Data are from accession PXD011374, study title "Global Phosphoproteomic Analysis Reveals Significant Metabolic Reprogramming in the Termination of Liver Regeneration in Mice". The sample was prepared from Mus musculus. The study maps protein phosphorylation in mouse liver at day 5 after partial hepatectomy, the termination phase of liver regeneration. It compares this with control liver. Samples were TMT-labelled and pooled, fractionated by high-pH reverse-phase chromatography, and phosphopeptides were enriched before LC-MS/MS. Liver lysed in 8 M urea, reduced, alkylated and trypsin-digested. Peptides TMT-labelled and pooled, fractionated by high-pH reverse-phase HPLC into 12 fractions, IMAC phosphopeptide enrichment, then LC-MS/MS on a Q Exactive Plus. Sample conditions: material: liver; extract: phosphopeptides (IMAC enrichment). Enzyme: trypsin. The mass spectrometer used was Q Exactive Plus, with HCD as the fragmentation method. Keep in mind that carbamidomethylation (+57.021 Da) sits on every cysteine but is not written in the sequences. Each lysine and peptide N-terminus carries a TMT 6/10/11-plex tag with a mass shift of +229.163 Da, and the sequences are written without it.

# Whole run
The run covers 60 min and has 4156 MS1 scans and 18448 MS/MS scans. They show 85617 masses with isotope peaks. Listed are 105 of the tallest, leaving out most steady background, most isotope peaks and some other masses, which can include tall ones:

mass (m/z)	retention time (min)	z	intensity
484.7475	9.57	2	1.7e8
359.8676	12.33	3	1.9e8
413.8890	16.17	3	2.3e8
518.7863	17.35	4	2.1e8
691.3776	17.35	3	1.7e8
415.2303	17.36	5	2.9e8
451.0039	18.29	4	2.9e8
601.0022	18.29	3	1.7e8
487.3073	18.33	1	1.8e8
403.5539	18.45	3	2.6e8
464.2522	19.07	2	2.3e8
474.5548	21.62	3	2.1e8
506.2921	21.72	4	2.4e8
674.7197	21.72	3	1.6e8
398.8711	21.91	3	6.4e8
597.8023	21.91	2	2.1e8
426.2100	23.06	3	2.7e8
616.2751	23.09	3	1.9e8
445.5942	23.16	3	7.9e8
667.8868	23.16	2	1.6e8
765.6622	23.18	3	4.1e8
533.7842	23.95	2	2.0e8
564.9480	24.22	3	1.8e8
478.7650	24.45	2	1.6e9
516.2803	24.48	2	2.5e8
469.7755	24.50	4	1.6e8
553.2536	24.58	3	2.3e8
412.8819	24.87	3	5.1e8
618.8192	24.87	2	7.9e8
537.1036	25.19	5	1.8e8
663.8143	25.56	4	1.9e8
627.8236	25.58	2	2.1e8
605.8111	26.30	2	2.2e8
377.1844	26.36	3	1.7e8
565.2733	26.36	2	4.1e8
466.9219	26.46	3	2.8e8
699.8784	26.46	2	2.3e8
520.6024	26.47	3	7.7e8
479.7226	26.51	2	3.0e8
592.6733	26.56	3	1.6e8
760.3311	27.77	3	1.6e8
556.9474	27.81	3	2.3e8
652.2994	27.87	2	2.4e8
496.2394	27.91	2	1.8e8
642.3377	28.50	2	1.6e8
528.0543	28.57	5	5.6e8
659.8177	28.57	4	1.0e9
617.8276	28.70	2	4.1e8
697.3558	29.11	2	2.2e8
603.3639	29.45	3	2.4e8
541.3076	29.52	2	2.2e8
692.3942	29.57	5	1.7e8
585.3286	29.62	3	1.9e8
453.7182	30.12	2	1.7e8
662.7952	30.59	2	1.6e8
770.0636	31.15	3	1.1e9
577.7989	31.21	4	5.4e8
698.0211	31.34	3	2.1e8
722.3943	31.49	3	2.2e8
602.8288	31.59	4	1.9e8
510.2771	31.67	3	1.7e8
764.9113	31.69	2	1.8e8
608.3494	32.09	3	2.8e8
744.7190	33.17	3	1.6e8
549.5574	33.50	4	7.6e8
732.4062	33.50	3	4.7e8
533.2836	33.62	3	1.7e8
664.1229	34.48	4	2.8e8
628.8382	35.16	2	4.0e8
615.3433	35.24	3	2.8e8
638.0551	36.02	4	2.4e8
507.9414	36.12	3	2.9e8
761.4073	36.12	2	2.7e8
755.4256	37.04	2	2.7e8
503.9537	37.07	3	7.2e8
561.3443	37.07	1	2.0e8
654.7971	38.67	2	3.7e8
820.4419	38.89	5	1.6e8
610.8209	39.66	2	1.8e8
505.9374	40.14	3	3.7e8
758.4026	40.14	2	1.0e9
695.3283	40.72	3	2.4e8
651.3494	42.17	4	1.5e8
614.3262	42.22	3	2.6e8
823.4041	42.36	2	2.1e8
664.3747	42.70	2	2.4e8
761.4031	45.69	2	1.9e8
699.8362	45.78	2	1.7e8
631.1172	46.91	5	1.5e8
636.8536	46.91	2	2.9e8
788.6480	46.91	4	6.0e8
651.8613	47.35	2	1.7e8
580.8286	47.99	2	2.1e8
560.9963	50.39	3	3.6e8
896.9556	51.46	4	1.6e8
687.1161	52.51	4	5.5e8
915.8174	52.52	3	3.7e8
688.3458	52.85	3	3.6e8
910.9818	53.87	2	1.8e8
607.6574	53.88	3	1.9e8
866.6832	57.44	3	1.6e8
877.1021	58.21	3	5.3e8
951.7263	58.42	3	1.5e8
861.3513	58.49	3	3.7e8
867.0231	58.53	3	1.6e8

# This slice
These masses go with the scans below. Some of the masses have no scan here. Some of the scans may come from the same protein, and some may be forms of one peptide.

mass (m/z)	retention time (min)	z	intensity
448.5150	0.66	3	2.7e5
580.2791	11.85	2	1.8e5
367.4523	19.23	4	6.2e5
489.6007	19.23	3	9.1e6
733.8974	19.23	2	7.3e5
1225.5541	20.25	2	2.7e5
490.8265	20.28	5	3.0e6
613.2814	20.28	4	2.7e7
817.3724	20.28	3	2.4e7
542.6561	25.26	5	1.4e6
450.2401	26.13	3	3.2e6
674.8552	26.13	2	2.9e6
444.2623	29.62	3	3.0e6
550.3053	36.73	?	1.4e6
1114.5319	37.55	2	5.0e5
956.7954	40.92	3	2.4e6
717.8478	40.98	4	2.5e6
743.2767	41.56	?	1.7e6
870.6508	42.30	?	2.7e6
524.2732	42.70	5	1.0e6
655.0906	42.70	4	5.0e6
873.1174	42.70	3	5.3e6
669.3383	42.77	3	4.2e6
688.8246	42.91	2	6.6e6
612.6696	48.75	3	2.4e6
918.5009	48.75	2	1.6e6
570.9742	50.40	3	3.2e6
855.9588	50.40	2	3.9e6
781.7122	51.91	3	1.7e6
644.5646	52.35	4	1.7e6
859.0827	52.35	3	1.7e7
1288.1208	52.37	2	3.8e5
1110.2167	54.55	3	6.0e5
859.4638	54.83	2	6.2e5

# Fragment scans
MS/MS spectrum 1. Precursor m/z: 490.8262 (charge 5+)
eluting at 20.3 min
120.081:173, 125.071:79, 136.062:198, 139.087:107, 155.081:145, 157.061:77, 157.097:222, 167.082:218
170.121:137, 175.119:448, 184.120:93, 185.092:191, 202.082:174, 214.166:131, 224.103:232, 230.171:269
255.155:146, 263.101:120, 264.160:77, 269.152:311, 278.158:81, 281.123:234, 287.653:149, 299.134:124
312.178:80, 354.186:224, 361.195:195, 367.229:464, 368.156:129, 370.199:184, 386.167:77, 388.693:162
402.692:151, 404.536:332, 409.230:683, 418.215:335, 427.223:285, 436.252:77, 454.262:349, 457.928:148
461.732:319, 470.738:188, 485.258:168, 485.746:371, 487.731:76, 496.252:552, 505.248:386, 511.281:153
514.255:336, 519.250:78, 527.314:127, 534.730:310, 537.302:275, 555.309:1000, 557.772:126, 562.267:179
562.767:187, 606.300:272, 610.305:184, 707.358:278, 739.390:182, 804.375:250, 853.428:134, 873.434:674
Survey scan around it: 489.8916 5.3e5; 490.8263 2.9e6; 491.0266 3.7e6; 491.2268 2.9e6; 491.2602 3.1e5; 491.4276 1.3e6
Top candidate: HSTPSNSSNPSGPPS[+79.9663]PNSPHR
Match confidence: very strong, 99%
Other contenders: none close
Protein: Serine/threonine-protein kinase MRCK beta (Cdc42bpb, Q7TT50)
What each peak is: 555.31 (b3) | 409.23 (y3) | 873.43 (y8-H3PO4) | 367.23 (b1) | 175.12 (y1) | 505.25 (b8-H2O^2+) | 485.75 (y9-H3PO4^2+) | 454.26 (b2) | 514.26 (b8^2+) | 418.22 (b6-H2O^2+) | 461.73 (b7-H2O^2+) | 269.15 (b3-H2O^2+) | 534.73 (y9^2+) | 427.22 (b6^2+) | 707.36 (y6) | 537.30 (b3-H2O) | 606.30 (y12-H3PO4^2+) | 230.17 (tag ion) | 281.12 (internal PSN-H2O) | 354.19 (y6^2+) | 157.10 (internal PS-CO) | 167.08 (internal PS-H2O) | 361.20 (b5-H2O^2+) | 185.09 (internal PS) | 470.74 (b7^2+) | 562.77 (b9-NH3^2+) | 370.20 (b5^2+) | 610.31 (y5) | 739.39 (b5) | 562.27 (b9-H2O^2+) | 202.08 (internal SN) | 388.69 (y7-H3PO4^2+) | 155.08 (internal GP) | 853.43 (b6) | 527.31 (a3) | 557.77 (y11-H3PO4^2+) | 299.13 (internal PSN) | 184.12 (b1^2+) | 278.16 (b3^2+) | 312.18 (y2) | 436.25 (b2-H2O) | 386.17 (internal PSNS)

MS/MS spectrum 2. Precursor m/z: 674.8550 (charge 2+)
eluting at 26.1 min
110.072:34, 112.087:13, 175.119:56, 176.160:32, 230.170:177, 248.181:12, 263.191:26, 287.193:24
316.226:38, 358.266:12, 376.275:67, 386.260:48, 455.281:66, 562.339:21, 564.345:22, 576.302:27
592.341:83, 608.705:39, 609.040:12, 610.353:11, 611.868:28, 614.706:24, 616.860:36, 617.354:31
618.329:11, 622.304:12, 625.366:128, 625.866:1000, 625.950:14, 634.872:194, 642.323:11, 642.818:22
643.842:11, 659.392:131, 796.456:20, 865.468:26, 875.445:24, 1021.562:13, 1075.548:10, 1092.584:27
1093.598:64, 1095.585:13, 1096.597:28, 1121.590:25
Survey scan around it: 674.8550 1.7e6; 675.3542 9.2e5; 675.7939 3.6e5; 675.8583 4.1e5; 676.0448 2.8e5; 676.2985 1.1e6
Top candidate: GVS[+79.9663]HPGEK
Match confidence: very strong, 99%
Other contenders: none close
Protein: Leucine-rich repeat flightless-interacting protein 1 (Lrrfip1, Q3UZ39)
What each peak is: 625.87 (p-H3PO4^2+) | 230.17 (tag ion) | 659.39 (y4) | 592.34 (b4-H3PO4) | 376.28 (y1) | 455.28 (b3-H3PO4) | 386.26 (b2) | 110.07 (imm. H) | 865.47 (y6-H3PO4) | 287.19 (b1) | 562.34 (y3) | 796.46 (y5) | 358.27 (a2)

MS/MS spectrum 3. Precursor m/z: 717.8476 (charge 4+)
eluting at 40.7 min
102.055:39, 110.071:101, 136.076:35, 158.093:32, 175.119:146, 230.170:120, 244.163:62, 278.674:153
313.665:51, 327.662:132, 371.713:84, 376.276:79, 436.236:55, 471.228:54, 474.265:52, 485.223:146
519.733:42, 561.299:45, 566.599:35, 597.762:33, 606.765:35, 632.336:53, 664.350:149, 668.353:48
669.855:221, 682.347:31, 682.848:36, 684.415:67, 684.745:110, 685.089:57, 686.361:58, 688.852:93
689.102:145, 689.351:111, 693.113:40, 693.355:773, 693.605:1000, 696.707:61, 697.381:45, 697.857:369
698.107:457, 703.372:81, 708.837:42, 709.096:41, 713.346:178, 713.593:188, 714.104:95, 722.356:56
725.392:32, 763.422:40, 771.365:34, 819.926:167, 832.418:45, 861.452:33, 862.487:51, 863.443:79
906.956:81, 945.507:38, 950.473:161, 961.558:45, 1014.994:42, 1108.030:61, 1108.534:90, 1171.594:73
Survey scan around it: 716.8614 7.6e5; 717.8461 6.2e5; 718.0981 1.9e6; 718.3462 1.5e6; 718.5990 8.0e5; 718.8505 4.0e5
Top candidate: TRS[+79.9663]WESSSPVDRPELEAASPTTR
Match confidence: strong, 90%
Other contenders: T[+79.9663]RSWESSSPVDRPELEAASPTTR (very weak, 5%)
Protein: Zinc finger C3HC-type protein 1 (Zc3hc1, Q80YV2)
What each peak is, assuming the first: 693.61 (p-H3PO4^4+ isotope) | 693.36 (p-H3PO4^4+) | 713.59 (p-NH3^4+) | 713.35 (p-H2O^4+) | 819.93 (y15^2+) | 950.47 (y18^2+) | 278.67 (b3-H3PO4^2+) | 664.35 (y12^2+) | 175.12 (y1) | 485.22 (b5^2+) | 327.66 (b3^2+) | 230.17 (tag ion) | 1108.53 (y20^2+ isotope) | 371.71 (b4-H3PO4^2+) | 703.37 (y7) | 906.96 (y17^2+) | 863.44 (y16^2+) | 1171.59 (y11) | 244.16 (b2^2+) | 1108.03 (y20^2+) | 722.36 (b11-H3PO4^2+) | 436.24 (b5-H3PO4^2+) | 632.34 (y6) | 474.27 (y4) | 561.30 (y5) | 832.42 (y8) | 1014.99 (y19^2+) | 519.73 (b6-H2O^2+) | 102.06 (imm. E) | 945.51 (y9) | 566.60 (b12^3+) | 606.77 (b8-H2O^2+) | 158.09 (y1-NH3)

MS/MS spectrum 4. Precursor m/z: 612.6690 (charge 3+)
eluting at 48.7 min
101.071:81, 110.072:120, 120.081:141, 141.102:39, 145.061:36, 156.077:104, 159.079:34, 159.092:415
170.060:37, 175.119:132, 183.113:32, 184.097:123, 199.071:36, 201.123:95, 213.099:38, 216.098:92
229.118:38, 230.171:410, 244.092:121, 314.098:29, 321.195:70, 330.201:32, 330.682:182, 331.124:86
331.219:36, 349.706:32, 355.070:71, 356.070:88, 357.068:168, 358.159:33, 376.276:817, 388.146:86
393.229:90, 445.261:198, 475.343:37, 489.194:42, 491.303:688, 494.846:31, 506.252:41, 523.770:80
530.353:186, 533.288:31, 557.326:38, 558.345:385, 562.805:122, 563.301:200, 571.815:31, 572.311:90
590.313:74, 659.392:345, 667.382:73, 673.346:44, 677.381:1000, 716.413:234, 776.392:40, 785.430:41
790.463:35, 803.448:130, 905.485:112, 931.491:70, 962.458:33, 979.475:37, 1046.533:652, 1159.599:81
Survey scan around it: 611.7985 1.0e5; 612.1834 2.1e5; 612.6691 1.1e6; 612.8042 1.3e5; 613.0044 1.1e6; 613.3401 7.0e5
Top candidate: TNITGSQDIWDK
Match confidence: very strong, 99%
Other contenders: none close
Protein: Estradiol 17-beta-dehydrogenase 2 (Hsd17b2, P51658)
What each peak is: 677.38 (y3) | 376.28 (y1) | 491.30 (y2) | 1046.53 (b8) | 159.09 (imm. W) | 230.17 (tag ion) | 558.35 (b3) | 659.39 (b4) | 716.41 (b5) | 445.26 (b2) | 530.35 (a3) | 330.68 (y3-NH3^2+) | 803.45 (b6) | 244.09 (internal QD) | 905.49 (y5) | 201.12 (internal DI-CO) | 216.10 (internal SQ) | 388.15 (internal GSQD) | 331.12 (internal SQD) | 101.07 (imm. Q) | 1159.60 (b9) | 931.49 (b7) | 785.43 (b6-H2O) | 229.12 (internal DI) | 331.22 (b1) | 145.06 (internal GS) | 790.46 (y4)

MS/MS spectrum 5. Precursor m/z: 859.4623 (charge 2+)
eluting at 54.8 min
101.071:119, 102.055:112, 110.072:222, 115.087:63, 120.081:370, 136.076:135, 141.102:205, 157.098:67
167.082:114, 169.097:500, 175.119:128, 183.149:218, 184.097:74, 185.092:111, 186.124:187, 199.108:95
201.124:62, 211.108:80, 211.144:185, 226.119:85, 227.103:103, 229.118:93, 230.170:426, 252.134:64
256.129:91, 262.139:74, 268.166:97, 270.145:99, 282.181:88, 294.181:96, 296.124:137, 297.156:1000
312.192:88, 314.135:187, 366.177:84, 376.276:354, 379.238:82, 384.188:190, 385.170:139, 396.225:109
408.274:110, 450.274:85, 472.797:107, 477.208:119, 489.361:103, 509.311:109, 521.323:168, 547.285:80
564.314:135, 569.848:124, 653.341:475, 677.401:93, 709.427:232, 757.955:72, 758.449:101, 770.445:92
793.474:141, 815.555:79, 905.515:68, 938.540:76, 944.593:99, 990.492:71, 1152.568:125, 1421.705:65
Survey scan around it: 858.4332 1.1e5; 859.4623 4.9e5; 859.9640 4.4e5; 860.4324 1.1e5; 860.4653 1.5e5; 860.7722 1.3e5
Top candidate: unknown

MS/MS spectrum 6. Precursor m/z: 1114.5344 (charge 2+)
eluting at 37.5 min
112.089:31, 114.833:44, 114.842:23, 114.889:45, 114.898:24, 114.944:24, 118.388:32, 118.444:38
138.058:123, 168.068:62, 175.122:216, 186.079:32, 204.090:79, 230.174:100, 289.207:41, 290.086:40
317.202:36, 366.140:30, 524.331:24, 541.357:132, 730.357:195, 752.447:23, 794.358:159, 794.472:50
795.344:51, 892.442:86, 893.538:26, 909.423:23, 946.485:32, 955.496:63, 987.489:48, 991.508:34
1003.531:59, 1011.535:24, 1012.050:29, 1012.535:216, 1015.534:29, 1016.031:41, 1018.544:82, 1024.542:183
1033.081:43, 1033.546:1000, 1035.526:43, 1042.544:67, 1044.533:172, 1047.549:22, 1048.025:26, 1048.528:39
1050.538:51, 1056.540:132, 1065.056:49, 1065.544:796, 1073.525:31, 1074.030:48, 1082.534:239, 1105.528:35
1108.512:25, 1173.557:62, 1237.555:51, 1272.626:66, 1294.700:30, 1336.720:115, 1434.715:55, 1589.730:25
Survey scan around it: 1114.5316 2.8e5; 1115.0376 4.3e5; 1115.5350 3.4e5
Top candidate: SM[+15.9949]GTGDSAGVEVPSS[+79.9663]PLRR
Match confidence: moderate, 80%
Other contenders: SM[+15.9949]GTGDSAGVEVPS[+79.9663]SPLRR (very weak, 5%)
Protein: Zinc finger C3HC-type protein 1 (Zc3hc1, Q80YV2)
What each peak is, assuming the first: 1065.54 (p-H3PO4^2+) | 1082.53 (p-CH4SO^2+) | 175.12 (y1) | 730.36 (b6-CH4SO) | 794.36 (b6) | 541.36 (y4) | 1336.72 (y13-H3PO4) | 892.44 (y7) | 1272.63 (b12-CH4SO) | 1173.56 (b11-CH4SO) | 1434.72 (y13) | 1237.56 (b11) | 794.47 (y7-H3PO4) | 289.21 (a1) | 317.20 (b1) | 1105.53 (p-H2O^2+) | 991.51 (y8) | 893.54 (y8-H3PO4) | 1108.51 (b10) | 1589.73 (b15-H3PO4) | 524.33 (y4-NH3)

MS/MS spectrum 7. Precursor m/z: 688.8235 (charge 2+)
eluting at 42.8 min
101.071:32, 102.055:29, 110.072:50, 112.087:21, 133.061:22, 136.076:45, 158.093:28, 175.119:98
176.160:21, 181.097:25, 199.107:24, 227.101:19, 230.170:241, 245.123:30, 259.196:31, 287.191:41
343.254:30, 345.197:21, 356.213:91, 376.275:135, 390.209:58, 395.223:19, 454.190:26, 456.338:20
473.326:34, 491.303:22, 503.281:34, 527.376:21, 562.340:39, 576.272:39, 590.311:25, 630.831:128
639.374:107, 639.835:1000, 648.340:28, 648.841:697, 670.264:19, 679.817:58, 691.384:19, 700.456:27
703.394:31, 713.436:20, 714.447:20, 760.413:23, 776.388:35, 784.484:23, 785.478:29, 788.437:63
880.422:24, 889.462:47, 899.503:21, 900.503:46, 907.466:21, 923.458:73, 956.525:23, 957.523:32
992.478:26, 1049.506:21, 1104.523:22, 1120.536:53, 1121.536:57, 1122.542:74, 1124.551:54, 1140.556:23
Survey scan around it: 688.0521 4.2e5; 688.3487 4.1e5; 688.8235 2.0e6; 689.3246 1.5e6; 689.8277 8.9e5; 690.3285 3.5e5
Top candidate: GS[+79.9663]FSLGEQSR
Match confidence: very strong, 99%
Other contenders: none close
Protein: DDB1- and CUL4-associated factor 11 (Dcaf11, Q91VU6)
What each peak is: 639.84 (p-H3PO4^2+) | 230.17 (tag ion) | 175.12 (y1) | 356.21 (b2-H3PO4) | 923.46 (y8) | 679.82 (p-H2O^2+) | 390.21 (y3) | 889.46 (b7-H3PO4) | 287.19 (b1) | 576.27 (y5) | 776.39 (y7) | 503.28 (b3-H3PO4) | 101.07 (imm. Q) | 703.39 (b5-H3PO4) | 259.20 (a1) | 245.12 (y2-NH3) | 102.06 (imm. E) | 158.09 (y1-NH3) | 992.48 (y9-H3PO4) | 454.19 (b2) | 590.31 (b4-H3PO4) | 760.41 (b6-H3PO4) | 112.09 (imm. R-NH3)

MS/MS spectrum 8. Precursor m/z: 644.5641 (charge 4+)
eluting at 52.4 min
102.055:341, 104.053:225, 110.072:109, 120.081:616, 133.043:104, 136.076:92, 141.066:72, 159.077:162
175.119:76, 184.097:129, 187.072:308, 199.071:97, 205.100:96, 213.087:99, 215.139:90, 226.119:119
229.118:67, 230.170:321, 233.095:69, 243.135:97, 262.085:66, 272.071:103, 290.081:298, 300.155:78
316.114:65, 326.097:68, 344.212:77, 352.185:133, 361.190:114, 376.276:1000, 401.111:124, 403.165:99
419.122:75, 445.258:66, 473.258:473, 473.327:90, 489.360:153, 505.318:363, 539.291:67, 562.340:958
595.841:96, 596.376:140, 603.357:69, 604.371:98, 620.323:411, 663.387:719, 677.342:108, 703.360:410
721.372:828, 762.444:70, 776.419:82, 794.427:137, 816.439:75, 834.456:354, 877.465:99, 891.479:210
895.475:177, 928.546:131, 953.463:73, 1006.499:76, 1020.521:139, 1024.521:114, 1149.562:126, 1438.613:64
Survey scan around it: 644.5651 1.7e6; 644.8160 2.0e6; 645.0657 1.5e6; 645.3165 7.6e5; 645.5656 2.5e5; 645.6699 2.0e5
Top candidate: NEFTLGEECELETMTGEK
Match confidence: very strong, 99%
Other contenders: none close
Protein: Fatty acid-binding protein, liver (Fabp1, P12710)
What each peak is: 376.28 (y1) | 562.34 (y3) | 721.37 (b4) | 663.39 (y4) | 120.08 (imm. F) | 473.26 (b2) | 620.32 (b3) | 703.36 (b4-H2O) | 505.32 (y2) | 834.46 (b5) | 102.06 (imm. E) | 230.17 (tag ion) | 187.07 (internal GE) | 290.08 (internal EC) | 104.05 (imm. M) | 891.48 (b6) | 895.48 (y6) | 159.08 (internal TG) | 1020.52 (b7) | 794.43 (y5) | 1149.56 (b8) | 401.11 (internal EEC-H2O) | 1024.52 (y7) | 133.04 (imm. C(cam)) | 272.07 (internal EC-H2O) | 403.17 (internal CEL) | 877.47 (y6-H2O) | 243.14 (internal EL) | 205.10 (internal TM-CO) | 215.14 (internal TL) | 776.42 (y5-H2O) | 300.16 (internal LGE) | 344.21 (b1) | 1006.50 (y7-H2O) | 419.12 (internal EEC) | 816.44 (b5-H2O) | 141.07 (internal TG-H2O) | 233.10 (internal TM) | 262.09 (internal EC-CO) | 445.26 (a2) | 316.11 (internal GEE)

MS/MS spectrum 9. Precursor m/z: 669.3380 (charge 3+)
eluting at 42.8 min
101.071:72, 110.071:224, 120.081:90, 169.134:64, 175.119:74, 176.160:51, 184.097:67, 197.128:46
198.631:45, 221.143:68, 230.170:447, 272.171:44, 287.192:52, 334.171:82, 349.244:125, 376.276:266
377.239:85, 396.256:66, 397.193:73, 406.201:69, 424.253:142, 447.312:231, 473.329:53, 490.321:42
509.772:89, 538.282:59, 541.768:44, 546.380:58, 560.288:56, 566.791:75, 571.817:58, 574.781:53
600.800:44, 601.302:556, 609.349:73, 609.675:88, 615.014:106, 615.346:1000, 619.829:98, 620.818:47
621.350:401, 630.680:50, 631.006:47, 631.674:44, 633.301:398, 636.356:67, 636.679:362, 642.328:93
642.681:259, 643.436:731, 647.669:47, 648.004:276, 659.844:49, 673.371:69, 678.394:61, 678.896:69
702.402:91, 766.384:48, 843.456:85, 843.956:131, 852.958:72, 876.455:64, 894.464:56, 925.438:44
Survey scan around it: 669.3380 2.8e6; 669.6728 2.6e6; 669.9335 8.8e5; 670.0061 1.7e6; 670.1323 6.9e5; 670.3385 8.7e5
Top candidate: FLM[+15.9949]ECRNS[+79.9663]PVAK
Match confidence: very strong, 99%
Other contenders: none close
Protein: Eukaryotic translation initiation factor 4E-binding protein 1 (Eif4ebp1, Q60876)
What each peak is: 643.44 (y4) | 230.17 (tag ion) | 633.30 (b8-H3PO4^2+) | 636.68 (p-H3PO4^3+) | 648.00 (p-CH4SO^3+) | 376.28 (y1) | 447.31 (y2) | 349.24 (a1) | 702.40 (b4-CH4SO) | 120.08 (imm. F) | 377.24 (b1) | 546.38 (y3) | 571.82 (y8-H3PO4^2+) | 541.77 (b6^2+) | 490.32 (b2)

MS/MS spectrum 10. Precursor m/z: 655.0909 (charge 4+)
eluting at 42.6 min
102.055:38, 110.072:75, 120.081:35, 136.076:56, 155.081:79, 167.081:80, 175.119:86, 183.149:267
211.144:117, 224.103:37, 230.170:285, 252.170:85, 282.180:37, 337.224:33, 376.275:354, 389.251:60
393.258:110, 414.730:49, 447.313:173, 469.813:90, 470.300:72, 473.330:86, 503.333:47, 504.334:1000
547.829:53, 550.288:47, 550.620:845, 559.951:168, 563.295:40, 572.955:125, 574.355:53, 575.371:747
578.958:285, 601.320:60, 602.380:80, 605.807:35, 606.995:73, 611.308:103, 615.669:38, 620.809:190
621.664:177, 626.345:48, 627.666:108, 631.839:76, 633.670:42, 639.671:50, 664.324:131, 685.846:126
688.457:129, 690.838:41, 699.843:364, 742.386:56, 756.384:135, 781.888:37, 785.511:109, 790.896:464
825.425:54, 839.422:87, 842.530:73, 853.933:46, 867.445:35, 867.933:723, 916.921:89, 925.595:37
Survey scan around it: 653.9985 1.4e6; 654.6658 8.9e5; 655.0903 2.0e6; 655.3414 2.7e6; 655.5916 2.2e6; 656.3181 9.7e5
Top candidate: AENQRPAEDSALS[+79.9663]PGPLAGAK
Match confidence: very strong, 99%
Other contenders: none close
Protein: Leucine-rich repeat flightless-interacting protein 1 (Lrrfip1, Q3UZ39)
What each peak is: 504.33 (y3) | 575.37 (y4) | 867.93 (b15-H3PO4^2+) | 790.90 (b13-H3PO4^2+) | 699.84 (b11^2+) | 376.28 (y1) | 230.17 (tag ion) | 183.15 (internal PL-CO) | 620.81 (b9^2+) | 447.31 (y2) | 756.38 (b12^2+) | 664.32 (b10^2+) | 688.46 (y5) | 211.14 (internal PL) | 393.26 (y6^2+) | 785.51 (y6) | 916.92 (b15^2+) | 839.42 (b14-H3PO4^2+) | 155.08 (internal PG) | 842.53 (y7) | 470.30 (y8^2+) | 414.73 (b5^2+) | 690.84 (b11-H2O^2+) | 563.30 (b8^2+) | 102.06 (imm. E) | 282.18 (internal PLA)

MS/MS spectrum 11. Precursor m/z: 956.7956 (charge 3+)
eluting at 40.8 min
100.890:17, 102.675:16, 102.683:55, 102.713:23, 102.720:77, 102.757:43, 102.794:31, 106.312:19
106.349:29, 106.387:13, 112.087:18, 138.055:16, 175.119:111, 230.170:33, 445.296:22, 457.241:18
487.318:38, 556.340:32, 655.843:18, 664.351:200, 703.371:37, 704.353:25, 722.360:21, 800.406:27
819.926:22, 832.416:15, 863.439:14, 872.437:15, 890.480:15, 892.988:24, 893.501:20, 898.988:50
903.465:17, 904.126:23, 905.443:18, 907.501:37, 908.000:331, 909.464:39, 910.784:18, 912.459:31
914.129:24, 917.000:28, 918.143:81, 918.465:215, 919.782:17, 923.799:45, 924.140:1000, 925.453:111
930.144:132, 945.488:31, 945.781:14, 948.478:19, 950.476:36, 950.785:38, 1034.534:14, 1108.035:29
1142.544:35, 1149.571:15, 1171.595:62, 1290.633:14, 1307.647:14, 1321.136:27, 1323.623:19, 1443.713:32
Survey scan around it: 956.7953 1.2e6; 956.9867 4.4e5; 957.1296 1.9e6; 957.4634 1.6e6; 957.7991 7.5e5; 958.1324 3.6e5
The same neutral mass as scan 3, at another charge and at about the same time. Shared peaks include scan 3's y7, y8, y11, y12^2+, y15^2+, y16^2+, y18^2+ and y20^2+.
Top candidate: TRS[+79.9663]WESSSPVDRPELEAASPTTR
Match confidence: strong, 85%
Other contenders: TRSWESS[+79.9663]SPVDRPELEAASPTTR (very weak, 5%); TRSWES[+79.9663]SSPVDRPELEAASPTTR (very weak, 5%)
Protein: Zinc finger C3HC-type protein 1 (Zc3hc1, Q80YV2)
What each peak is, assuming the first: 924.14 (p-H3PO4^3+) | 664.35 (y12^2+) | 175.12 (y1) | 1171.60 (y11) | 487.32 (b2) | 950.79 (p-H2O^3+) | 703.37 (y7) | 950.48 (y18^2+) | 1142.54 (y21-H3PO4^2+) | 230.17 (tag ion) | 1443.71 (b11-H3PO4) | 556.34 (b3-H3PO4) | 1108.04 (y20^2+) | 800.41 (b12-H3PO4^2+) | 819.93 (y15^2+) | 722.36 (b11-H3PO4^2+) | 112.09 (imm. R-NH3) | 457.24 (y4-NH3) | 655.84 (y12-NH3^2+) | 832.42 (y8) | 863.44 (y16^2+)

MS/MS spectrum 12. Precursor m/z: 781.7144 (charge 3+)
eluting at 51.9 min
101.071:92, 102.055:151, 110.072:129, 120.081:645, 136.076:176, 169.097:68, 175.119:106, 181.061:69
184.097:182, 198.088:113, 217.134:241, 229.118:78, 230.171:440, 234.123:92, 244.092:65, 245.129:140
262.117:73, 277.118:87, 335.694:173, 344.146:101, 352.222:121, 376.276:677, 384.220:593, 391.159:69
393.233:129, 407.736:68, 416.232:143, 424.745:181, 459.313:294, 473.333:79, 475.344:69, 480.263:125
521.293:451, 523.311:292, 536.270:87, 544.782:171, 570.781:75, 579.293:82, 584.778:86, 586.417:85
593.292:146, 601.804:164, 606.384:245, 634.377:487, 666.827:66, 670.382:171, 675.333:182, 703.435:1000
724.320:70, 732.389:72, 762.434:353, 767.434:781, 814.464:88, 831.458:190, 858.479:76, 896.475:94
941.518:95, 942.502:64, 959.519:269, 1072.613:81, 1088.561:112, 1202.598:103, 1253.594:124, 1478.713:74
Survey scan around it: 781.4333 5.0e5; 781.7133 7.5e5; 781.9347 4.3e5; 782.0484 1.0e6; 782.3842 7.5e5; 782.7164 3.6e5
Top candidate: YQLQS[+79.9663]QENFEPFM[+15.9949]K
Match confidence: strong, 90%
Other contenders: none close
Protein: Fatty acid-binding protein, liver (Fabp1, P12710)
What each peak is: 703.44 (y4-CH4SO) | 767.43 (y4) | 376.28 (y1) | 120.08 (imm. F) | 384.22 (y4^2+) | 634.38 (b3) | 521.29 (b2) | 230.17 (tag ion) | 762.43 (b4) | 459.31 (y2-CH4SO) | 523.31 (y2) | 959.52 (b6-H3PO4) | 606.38 (a3) | 217.13 (internal PF-CO) | 831.46 (b5-H3PO4) | 136.08 (imm. Y) | 335.69 (y3^2+) | 670.38 (y3) | 102.06 (imm. E) | 245.13 (internal PF) | 393.23 (b1) | 352.22 (y4-CH4SO^2+) | 1088.56 (b7-H3PO4) | 1202.60 (b8-H3PO4) | 896.48 (y5) | 234.12 (internal NF-CO) | 101.07 (imm. Q) | 277.12 (internal FE) | 579.29 (y7^2+) | 570.78 (y7-NH3^2+) | 1478.71 (b10-H3PO4) | 262.12 (internal NF) | 391.16 (internal ENF) | 244.09 (internal EN)

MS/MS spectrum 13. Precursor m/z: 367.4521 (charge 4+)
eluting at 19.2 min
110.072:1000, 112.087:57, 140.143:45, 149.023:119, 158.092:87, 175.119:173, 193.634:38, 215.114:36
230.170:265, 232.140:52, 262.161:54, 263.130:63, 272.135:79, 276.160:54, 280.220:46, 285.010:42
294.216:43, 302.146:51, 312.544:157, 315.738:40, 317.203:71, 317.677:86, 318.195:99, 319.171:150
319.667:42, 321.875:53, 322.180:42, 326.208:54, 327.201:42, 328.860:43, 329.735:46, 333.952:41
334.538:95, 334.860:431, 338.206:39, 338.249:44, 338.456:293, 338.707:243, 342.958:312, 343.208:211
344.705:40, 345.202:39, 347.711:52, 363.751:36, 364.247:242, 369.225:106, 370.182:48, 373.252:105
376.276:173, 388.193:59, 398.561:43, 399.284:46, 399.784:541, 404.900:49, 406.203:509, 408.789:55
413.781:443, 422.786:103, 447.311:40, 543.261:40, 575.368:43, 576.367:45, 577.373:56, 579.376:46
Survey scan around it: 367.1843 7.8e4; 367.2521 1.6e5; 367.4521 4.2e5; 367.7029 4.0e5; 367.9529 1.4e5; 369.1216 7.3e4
Top candidate: KAS[+79.9663]VHSSGR
Match confidence: very strong, 99%
Other contenders: none close
Protein: FACT complex subunit SPT16 (Supt16h, Q920B9)
What each peak is: 110.07 (imm. H) | 406.20 (y4) | 413.78 (b4-H3PO4^2+) | 342.96 (p-H3PO4^4+) | 230.17 (tag ion) | 364.25 (b3-H3PO4^2+) | 343.21 (p-H3PO4^4+ isotope) | 175.12 (y1) | 319.17 (y3) | 158.09 (y1-NH3) | 272.14 (y5^2+) | 263.13 (y5-H2O^2+) | 388.19 (y4-H2O) | 112.09 (imm. R-NH3) | 232.14 (y2) | 302.15 (y3-NH3) | 329.74 (b2^2+) | 294.22 (b1^2+) | 543.26 (y5) | 215.11 (y2-NH3)

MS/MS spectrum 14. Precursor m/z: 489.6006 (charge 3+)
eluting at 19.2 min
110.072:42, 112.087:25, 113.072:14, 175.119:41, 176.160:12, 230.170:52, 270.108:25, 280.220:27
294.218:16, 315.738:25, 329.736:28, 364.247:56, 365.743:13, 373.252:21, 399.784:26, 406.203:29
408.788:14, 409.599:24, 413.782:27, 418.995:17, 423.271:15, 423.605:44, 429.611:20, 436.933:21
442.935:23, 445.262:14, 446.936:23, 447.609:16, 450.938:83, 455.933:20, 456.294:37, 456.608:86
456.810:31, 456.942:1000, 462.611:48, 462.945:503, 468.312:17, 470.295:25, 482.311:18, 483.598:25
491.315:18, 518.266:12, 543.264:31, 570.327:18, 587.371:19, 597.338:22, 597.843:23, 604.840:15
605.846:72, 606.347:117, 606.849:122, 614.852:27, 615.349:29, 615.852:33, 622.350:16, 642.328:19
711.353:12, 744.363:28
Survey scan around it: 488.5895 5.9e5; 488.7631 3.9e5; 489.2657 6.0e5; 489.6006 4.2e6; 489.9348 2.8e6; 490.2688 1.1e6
Same neutral mass as scan 13, in a different charge state and at about the same time. Recurring here: that scan's b1^2+, b2^2+, y1, y4 and y5.
Top candidate: KAS[+79.9663]VHSSGR
Match confidence: very strong, 99%
Other contenders: none close
Protein: FACT complex subunit SPT16 (Supt16h, Q920B9)
What each peak is: 456.94 (p-H3PO4^3+) | 364.25 (b3-H3PO4^2+) | 230.17 (tag ion) | 110.07 (imm. H) | 175.12 (y1) | 543.26 (y5) | 406.20 (y4) | 329.74 (b2^2+) | 413.78 (b4-H3PO4^2+) | 112.09 (imm. R-NH3) | 483.60 (p-H2O^3+) | 642.33 (y6) | 482.31 (b5-H3PO4^2+) | 294.22 (b1^2+) | 711.35 (y7-H3PO4)

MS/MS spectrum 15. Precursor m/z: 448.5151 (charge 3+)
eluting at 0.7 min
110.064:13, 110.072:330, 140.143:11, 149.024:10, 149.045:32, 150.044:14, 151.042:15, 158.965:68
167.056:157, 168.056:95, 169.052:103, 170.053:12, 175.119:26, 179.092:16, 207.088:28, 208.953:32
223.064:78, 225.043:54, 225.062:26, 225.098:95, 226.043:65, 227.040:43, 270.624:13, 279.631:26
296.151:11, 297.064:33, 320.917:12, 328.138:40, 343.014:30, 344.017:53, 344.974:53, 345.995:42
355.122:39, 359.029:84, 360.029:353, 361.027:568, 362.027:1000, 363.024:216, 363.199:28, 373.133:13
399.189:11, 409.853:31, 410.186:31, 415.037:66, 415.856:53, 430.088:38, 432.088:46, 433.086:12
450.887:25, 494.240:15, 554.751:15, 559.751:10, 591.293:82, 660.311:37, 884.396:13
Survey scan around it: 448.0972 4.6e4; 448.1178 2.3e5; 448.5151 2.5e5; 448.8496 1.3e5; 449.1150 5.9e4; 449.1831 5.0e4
Top candidate: not identified

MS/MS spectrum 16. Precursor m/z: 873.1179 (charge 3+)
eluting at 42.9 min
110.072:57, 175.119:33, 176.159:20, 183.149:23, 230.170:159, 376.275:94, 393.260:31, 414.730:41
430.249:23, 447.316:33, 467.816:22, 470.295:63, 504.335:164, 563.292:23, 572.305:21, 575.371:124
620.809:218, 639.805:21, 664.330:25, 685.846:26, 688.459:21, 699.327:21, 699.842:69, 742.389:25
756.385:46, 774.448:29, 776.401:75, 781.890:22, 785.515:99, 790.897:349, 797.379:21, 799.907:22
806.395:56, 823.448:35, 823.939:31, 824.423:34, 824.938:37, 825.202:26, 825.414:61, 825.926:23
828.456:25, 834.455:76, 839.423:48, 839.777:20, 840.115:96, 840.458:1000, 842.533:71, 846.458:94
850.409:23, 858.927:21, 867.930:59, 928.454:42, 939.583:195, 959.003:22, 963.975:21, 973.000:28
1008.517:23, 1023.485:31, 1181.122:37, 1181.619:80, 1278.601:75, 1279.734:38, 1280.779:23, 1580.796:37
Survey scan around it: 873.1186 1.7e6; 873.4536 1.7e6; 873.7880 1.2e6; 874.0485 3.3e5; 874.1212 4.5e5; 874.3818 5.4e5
Same neutral mass as scan 10, in a different charge state and at about the same time. The peaks in common include scan 10's y2, y3, y4, y5, y6, y6^2+, y7 and y8^2+.
Top candidate: AENQRPAEDSALS[+79.9663]PGPLAGAK
Match confidence: very strong, 99%
Other contenders: none close
Protein: Leucine-rich repeat flightless-interacting protein 1 (Lrrfip1, Q3UZ39)
What each peak is: 840.46 (p-H3PO4^3+) | 790.90 (b13-H3PO4^2+) | 620.81 (b9^2+) | 939.58 (y8) | 504.34 (y3) | 230.17 (tag ion) | 575.37 (y4) | 785.52 (y6) | 376.28 (y1) | 846.46 (y16-H3PO4^2+) | 842.53 (y7) | 699.84 (b11^2+) | 470.30 (y8^2+) | 867.93 (b15-H3PO4^2+) | 839.42 (b14-H3PO4^2+) | 756.39 (b12^2+) | 414.73 (b5^2+) | 1279.73 (y12-H3PO4) | 1580.80 (b13-H3PO4) | 447.32 (y2) | 393.26 (y6^2+) | 973.00 (b17-H3PO4^2+) | 664.33 (b10^2+) | 828.46 (b5) | 563.29 (b8^2+) | 1008.52 (b18-H3PO4^2+) | 430.25 (b2) | 688.46 (y5)

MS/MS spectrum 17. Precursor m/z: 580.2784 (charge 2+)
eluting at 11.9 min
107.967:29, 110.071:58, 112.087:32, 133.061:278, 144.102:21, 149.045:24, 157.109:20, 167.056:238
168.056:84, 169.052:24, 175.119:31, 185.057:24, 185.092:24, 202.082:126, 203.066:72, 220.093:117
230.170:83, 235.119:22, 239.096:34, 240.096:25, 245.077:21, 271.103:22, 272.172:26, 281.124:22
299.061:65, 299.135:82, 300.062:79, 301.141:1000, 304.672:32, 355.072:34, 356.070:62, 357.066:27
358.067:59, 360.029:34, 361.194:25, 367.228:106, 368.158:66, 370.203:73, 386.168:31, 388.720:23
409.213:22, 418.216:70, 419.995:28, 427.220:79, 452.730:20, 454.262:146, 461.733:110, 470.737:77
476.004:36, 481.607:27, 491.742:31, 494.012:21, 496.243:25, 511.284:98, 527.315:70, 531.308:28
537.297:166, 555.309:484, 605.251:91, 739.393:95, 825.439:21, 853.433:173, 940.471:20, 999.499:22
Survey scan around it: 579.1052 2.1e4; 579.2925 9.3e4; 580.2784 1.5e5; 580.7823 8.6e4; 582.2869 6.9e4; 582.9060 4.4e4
Compared with scan 1, the neutral mass is about 1290.55 Da lighter. Shared peaks include that scan's b1, b2, b3, b5, b5^2+, b6, b6^2+ and b7^2+.
Top candidate: HSTPSNSSN
Match confidence: very strong, 99%
Other contenders: none close
Protein: Serine/threonine-protein kinase MRCK beta (Cdc42bpb, Q7TT50)
What each peak is: 555.31 (b3) | 133.06 (y1) | 853.43 (b6) | 537.30 (b3-H2O) | 454.26 (b2) | 202.08 (y2-H2O) | 220.09 (y2) | 461.73 (b7-H2O^2+) | 367.23 (b1) | 739.39 (b5) | 605.25 (y6) | 230.17 (tag ion) | 299.14 (internal PSN) | 427.22 (b6^2+) | 470.74 (b7^2+) | 370.20 (b5^2+) | 203.07 (y2-NH3) | 418.22 (b6-H2O^2+) | 527.32 (a3) | 110.07 (imm. H) | 386.17 (internal PSNS) | 361.19 (b5-H2O^2+) | 185.09 (internal PS) | 281.12 (internal PSN-H2O) | 825.44 (a6) | 940.47 (b7)

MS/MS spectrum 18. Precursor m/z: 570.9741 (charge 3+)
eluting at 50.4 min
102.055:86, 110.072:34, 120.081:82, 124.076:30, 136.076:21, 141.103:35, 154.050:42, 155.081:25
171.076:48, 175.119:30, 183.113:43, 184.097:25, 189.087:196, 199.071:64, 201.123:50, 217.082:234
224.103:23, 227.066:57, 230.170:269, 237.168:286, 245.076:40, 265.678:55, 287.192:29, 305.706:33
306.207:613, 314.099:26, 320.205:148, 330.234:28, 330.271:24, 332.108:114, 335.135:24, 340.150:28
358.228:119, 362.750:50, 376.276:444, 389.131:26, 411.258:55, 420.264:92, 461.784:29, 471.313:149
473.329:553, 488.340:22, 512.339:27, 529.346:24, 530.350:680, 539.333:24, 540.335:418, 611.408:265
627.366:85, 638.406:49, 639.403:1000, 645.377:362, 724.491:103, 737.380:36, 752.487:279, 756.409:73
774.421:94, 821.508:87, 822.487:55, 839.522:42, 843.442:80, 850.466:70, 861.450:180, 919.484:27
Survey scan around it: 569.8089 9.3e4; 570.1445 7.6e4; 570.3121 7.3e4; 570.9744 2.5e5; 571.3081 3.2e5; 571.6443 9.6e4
Top candidate: GALS[+79.9663]VISEDGPK
Match confidence: very strong, 99%
Other contenders: none close
Protein: FHF complex subunit HOOK interacting protein 2A (Fhip2a, Q8CDM8)
What each peak is: 639.40 (b5-H3PO4) | 530.35 (y3) | 473.33 (y2) | 376.28 (y1) | 540.34 (b4-H3PO4) | 645.38 (y4) | 237.17 (y2^2+) | 752.49 (b6-H3PO4) | 230.17 (tag ion) | 217.08 (internal SE) | 189.09 (internal SE-CO) | 861.45 (y6) | 471.31 (b3) | 358.23 (b2) | 332.11 (internal SED) | 774.42 (y5) | 102.06 (imm. E) | 627.37 (y4-H2O) | 843.44 (y6-H2O) | 756.41 (y5-H2O) | 850.47 (b6) | 199.07 (internal SE-H2O) | 227.07 (internal ED-H2O) | 265.68 (y3^2+) | 201.12 (internal IS) | 183.11 (internal IS-H2O) | 839.52 (b7-H3PO4) | 245.08 (internal ED) | 737.38 (b5) | 287.19 (b1) | 330.23 (a2) | 919.48 (b7-H2O) | 512.34 (y3-H2O) | 389.13 (internal SEDG) | 314.10 (internal SED-H2O) | 155.08 (internal GP)

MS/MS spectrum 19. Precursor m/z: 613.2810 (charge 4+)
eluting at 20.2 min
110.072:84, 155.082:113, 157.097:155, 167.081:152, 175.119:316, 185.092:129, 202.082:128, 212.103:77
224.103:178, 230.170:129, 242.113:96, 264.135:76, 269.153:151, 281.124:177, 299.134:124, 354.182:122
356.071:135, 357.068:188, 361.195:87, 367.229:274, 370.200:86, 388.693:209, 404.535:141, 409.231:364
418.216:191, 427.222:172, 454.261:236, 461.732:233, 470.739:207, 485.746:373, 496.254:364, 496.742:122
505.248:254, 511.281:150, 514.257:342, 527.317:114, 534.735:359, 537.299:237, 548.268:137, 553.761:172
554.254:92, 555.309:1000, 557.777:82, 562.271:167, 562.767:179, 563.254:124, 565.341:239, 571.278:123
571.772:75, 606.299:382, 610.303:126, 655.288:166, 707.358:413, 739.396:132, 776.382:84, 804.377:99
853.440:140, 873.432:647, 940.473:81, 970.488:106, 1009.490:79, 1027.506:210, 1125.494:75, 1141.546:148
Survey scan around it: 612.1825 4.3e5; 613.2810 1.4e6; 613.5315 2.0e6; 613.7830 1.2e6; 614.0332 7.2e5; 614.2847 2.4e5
The same neutral mass as scan 1, in a different charge state and at about the same time. Shared peaks include scan 1's b7^2+, b8^2+, y1, y3, y5, y6, y6^2+ and y9^2+.
Top candidate: HSTPSNSSNPSGPPS[+79.9663]PNSPHR
Match confidence: very strong, 99%
Other contenders: none close
Protein: Serine/threonine-protein kinase MRCK beta (Cdc42bpb, Q7TT50)
What each peak is: 555.31 (b3) | 873.43 (y8-H3PO4) | 707.36 (y6) | 606.30 (y12-H3PO4^2+) | 485.75 (y9-H3PO4^2+) | 409.23 (y3) | 534.74 (y9^2+) | 514.26 (b8^2+) | 175.12 (y1) | 367.23 (b1) | 505.25 (b8-H2O^2+) | 537.30 (b3-H2O) | 454.26 (b2) | 461.73 (b7-H2O^2+) | 1027.51 (b8) | 388.69 (y7-H3PO4^2+) | 470.74 (b7^2+) | 418.22 (b6-H2O^2+) | 562.77 (b9-NH3^2+) | 224.10 (internal PSG-H2O) | 281.12 (internal PSN-H2O) | 427.22 (b6^2+) | 562.27 (b9-H2O^2+) | 655.29 (y12^2+) | 157.10 (internal PS-CO) | 167.08 (internal PS-H2O) | 269.15 (b3-H2O^2+) | 1141.55 (b9) | 853.44 (b6) | 739.40 (b5) | 230.17 (tag ion) | 185.09 (internal PS) | 202.08 (internal SN) | 610.30 (y5) | 563.25 (y10^2+) | 299.13 (internal PSN) | 571.28 (b9^2+) | 354.18 (y6^2+) | 527.32 (a3) | 155.08 (internal GP) | 970.49 (y9-H3PO4) | 242.11 (internal PSG) | 361.20 (b5-H2O^2+) | 370.20 (b5^2+) | 110.07 (imm. H) | 776.38 (y7-H3PO4) | 557.78 (y11-H3PO4^2+) | 940.47 (b7) | 1009.49 (b8-H2O) | 212.10 (internal NP) | 1125.49 (y10)

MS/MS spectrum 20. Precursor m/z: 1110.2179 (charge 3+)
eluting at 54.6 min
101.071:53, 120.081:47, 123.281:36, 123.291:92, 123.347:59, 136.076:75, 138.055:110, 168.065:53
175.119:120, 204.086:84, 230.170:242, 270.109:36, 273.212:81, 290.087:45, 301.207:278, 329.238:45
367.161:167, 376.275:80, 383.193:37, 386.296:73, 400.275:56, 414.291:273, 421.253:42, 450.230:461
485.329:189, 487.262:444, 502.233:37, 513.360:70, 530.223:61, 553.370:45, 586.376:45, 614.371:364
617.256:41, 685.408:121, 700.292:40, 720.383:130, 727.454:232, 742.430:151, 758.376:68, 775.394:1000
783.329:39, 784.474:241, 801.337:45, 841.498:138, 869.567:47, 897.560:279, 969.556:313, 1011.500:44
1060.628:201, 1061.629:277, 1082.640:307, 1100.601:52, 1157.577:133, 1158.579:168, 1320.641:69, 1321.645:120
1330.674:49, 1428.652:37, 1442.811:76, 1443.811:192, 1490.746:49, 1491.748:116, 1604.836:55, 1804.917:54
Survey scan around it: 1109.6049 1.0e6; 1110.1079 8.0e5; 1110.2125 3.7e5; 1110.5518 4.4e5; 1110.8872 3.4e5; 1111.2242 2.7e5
Top candidate: VALGDGVQLPPGDYSTTPGGTLFSTT[+79.9663]PGGTR
Match confidence: weak, 40%
Other contenders: VALGDGVQLPPGDYSTTPGGTLFS[+79.9663]TTPGGTR (very weak, 35%); VALGDGVQLPPGDYSTTPGGTLFST[+79.9663]TPGGTR (very weak, 10%)
Protein: Eukaryotic translation initiation factor 4E-binding protein 1 (Eif4ebp1, Q60876)
What each peak is, assuming the first: 487.26 (y5) | 969.56 (b8) | 1082.64 (b9) | 230.17 (tag ion) | 367.16 (internal PPGD) | 742.43 (b6) | 841.50 (b7) | 685.41 (b5) | 175.12 (y1) | 136.08 (imm. Y) | 513.36 (b3) | 758.38 (y8-H3PO4) | 530.22 (internal PPGDY) | 400.28 (b2) | 101.07 (imm. Q) | 1330.67 (y14-H3PO4) | 120.08 (imm. F) | 329.24 (b1) | 617.26 (internal PPGDYS) | 1428.65 (y14) | 270.11 (internal PGD)
Further peaks fit a co-eluting peptide: AIAELGIYPAVDPLDSTSR, charge 2, m/z 1109.10; its peaks: 414.29 (b2) | 450.23 (y4) | 485.33 (b3) | 614.37 (b4) | 727.45 (b5) | 775.39 (y7) | 784.47 (b6) | 897.56 (b7) | 1060.63 (b8) | 1157.58 (y11) | 1320.64 (y12) | 1442.81 (b12) | 1490.75 (y14)

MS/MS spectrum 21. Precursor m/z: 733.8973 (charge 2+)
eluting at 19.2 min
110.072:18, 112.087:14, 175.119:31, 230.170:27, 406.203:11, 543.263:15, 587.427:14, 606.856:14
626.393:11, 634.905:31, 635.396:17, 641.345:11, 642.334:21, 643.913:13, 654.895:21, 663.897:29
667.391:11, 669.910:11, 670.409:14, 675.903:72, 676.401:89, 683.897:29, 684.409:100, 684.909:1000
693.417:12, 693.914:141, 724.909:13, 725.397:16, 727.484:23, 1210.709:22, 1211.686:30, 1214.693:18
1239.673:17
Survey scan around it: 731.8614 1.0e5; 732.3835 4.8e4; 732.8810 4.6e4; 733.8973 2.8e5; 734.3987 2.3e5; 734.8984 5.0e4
Same neutral mass as scan 14, in a different charge state and at about the same time. Recurring here: scan 14's y1, y4, y5 and y6.
Top candidate: KAS[+79.9663]VHSSGR
Match confidence: very strong, 99%
Other contenders: none close
Protein: FACT complex subunit SPT16 (Supt16h, Q920B9)
What each peak is: 684.91 (p-H3PO4^2+) | 175.12 (y1) | 230.17 (tag ion) | 727.48 (b3-H3PO4) | 642.33 (y6) | 110.07 (imm. H) | 543.26 (y5) | 112.09 (imm. R-NH3) | 587.43 (b1) | 406.20 (y4)

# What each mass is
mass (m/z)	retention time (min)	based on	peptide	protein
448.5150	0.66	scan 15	unknown	-
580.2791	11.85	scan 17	HSTPSNSSN	Cdc42bpb
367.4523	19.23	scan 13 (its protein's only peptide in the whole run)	KAS[+79.9663]VHSSGR	Supt16h (rests on one peptide)
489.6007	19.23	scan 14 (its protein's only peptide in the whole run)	KAS[+79.9663]VHSSGR	Supt16h (rests on one peptide)
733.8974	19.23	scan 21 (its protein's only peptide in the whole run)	KAS[+79.9663]VHSSGR	Supt16h (rests on one peptide)
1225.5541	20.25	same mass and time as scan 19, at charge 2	HSTPSNSSNPSGPPS[+79.9663]PNSPHR	Cdc42bpb
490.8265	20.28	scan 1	HSTPSNSSNPSGPPS[+79.9663]PNSPHR	Cdc42bpb
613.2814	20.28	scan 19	HSTPSNSSNPSGPPS[+79.9663]PNSPHR	Cdc42bpb
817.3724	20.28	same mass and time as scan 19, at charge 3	HSTPSNSSNPSGPPS[+79.9663]PNSPHR	Cdc42bpb
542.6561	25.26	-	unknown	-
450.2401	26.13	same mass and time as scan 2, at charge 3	GVS[+79.9663]HPGEK	Lrrfip1
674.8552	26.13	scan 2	GVS[+79.9663]HPGEK	Lrrfip1
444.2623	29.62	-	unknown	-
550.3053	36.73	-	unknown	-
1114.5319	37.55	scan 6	SM[+15.9949]GTGDSAGVEVPSS[+79.9663]PLRR (site uncertain)	Zc3hc1
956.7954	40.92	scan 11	TRS[+79.9663]WESSSPVDRPELEAASPTTR (site uncertain)	Zc3hc1
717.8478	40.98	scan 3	TRS[+79.9663]WESSSPVDRPELEAASPTTR (site uncertain)	Zc3hc1
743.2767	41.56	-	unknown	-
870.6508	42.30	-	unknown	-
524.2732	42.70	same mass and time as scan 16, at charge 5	AENQRPAEDSALS[+79.9663]PGPLAGAK	Lrrfip1
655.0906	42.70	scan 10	AENQRPAEDSALS[+79.9663]PGPLAGAK	Lrrfip1
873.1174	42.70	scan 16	AENQRPAEDSALS[+79.9663]PGPLAGAK	Lrrfip1
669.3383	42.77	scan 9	FLM[+15.9949]ECRNS[+79.9663]PVAK	Eif4ebp1
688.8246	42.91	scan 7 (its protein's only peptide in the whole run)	GS[+79.9663]FSLGEQSR	Dcaf11 (rests on one peptide)
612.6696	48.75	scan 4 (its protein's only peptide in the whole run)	TNITGSQDIWDK	Hsd17b2 (rests on one peptide)
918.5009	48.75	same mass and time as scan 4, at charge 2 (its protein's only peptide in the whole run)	TNITGSQDIWDK	Hsd17b2 (rests on one peptide)
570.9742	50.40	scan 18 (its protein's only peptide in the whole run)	GALS[+79.9663]VISEDGPK	Fhip2a (rests on one peptide)
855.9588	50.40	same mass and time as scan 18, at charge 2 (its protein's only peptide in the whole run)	GALS[+79.9663]VISEDGPK	Fhip2a (rests on one peptide)
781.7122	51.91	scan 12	YQLQS[+79.9663]QENFEPFM[+15.9949]K	Fabp1
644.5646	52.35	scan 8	NEFTLGEECELETMTGEK	Fabp1
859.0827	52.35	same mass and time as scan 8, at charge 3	NEFTLGEECELETMTGEK	Fabp1
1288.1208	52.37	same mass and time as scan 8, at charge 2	NEFTLGEECELETMTGEK	Fabp1
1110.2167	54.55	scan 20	VALGDGVQLPPGDYSTTPGGTLFSTT[+79.9663]PGGTR (site uncertain)	Eif4ebp1
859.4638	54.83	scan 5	unknown	-

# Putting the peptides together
- Scans 1, 17 and 19: 2 peptides of Serine/threonine-protein kinase MRCK beta (Cdc42bpb, Q7TT50). These scans cover residues 1678-1698 of its 1713 residues.
- Scans 2, 10 and 16: 2 peptides of Leucine-rich repeat flightless-interacting protein 1 (Lrrfip1, Q3UZ39). These scans cover residues 282-310 of its 729 residues.
- Scans 3, 6 and 11: 2 peptides of Zinc finger C3HC-type protein 1 (Zc3hc1, Q80YV2). These scans cover residues 351-373 and 380-398 of its 501 residues.
- Scans 8 and 12: 2 peptides of Fatty acid-binding protein, liver (Fabp1, P12710). These scans cover residues 7-20 and 61-78 of its 127 residues.
- Scans 9 and 20: 2 peptides of Eukaryotic translation initiation factor 4E-binding protein 1 (Eif4ebp1, Q60876). These scans cover residues 20-50 and 57-68 of its 117 residues.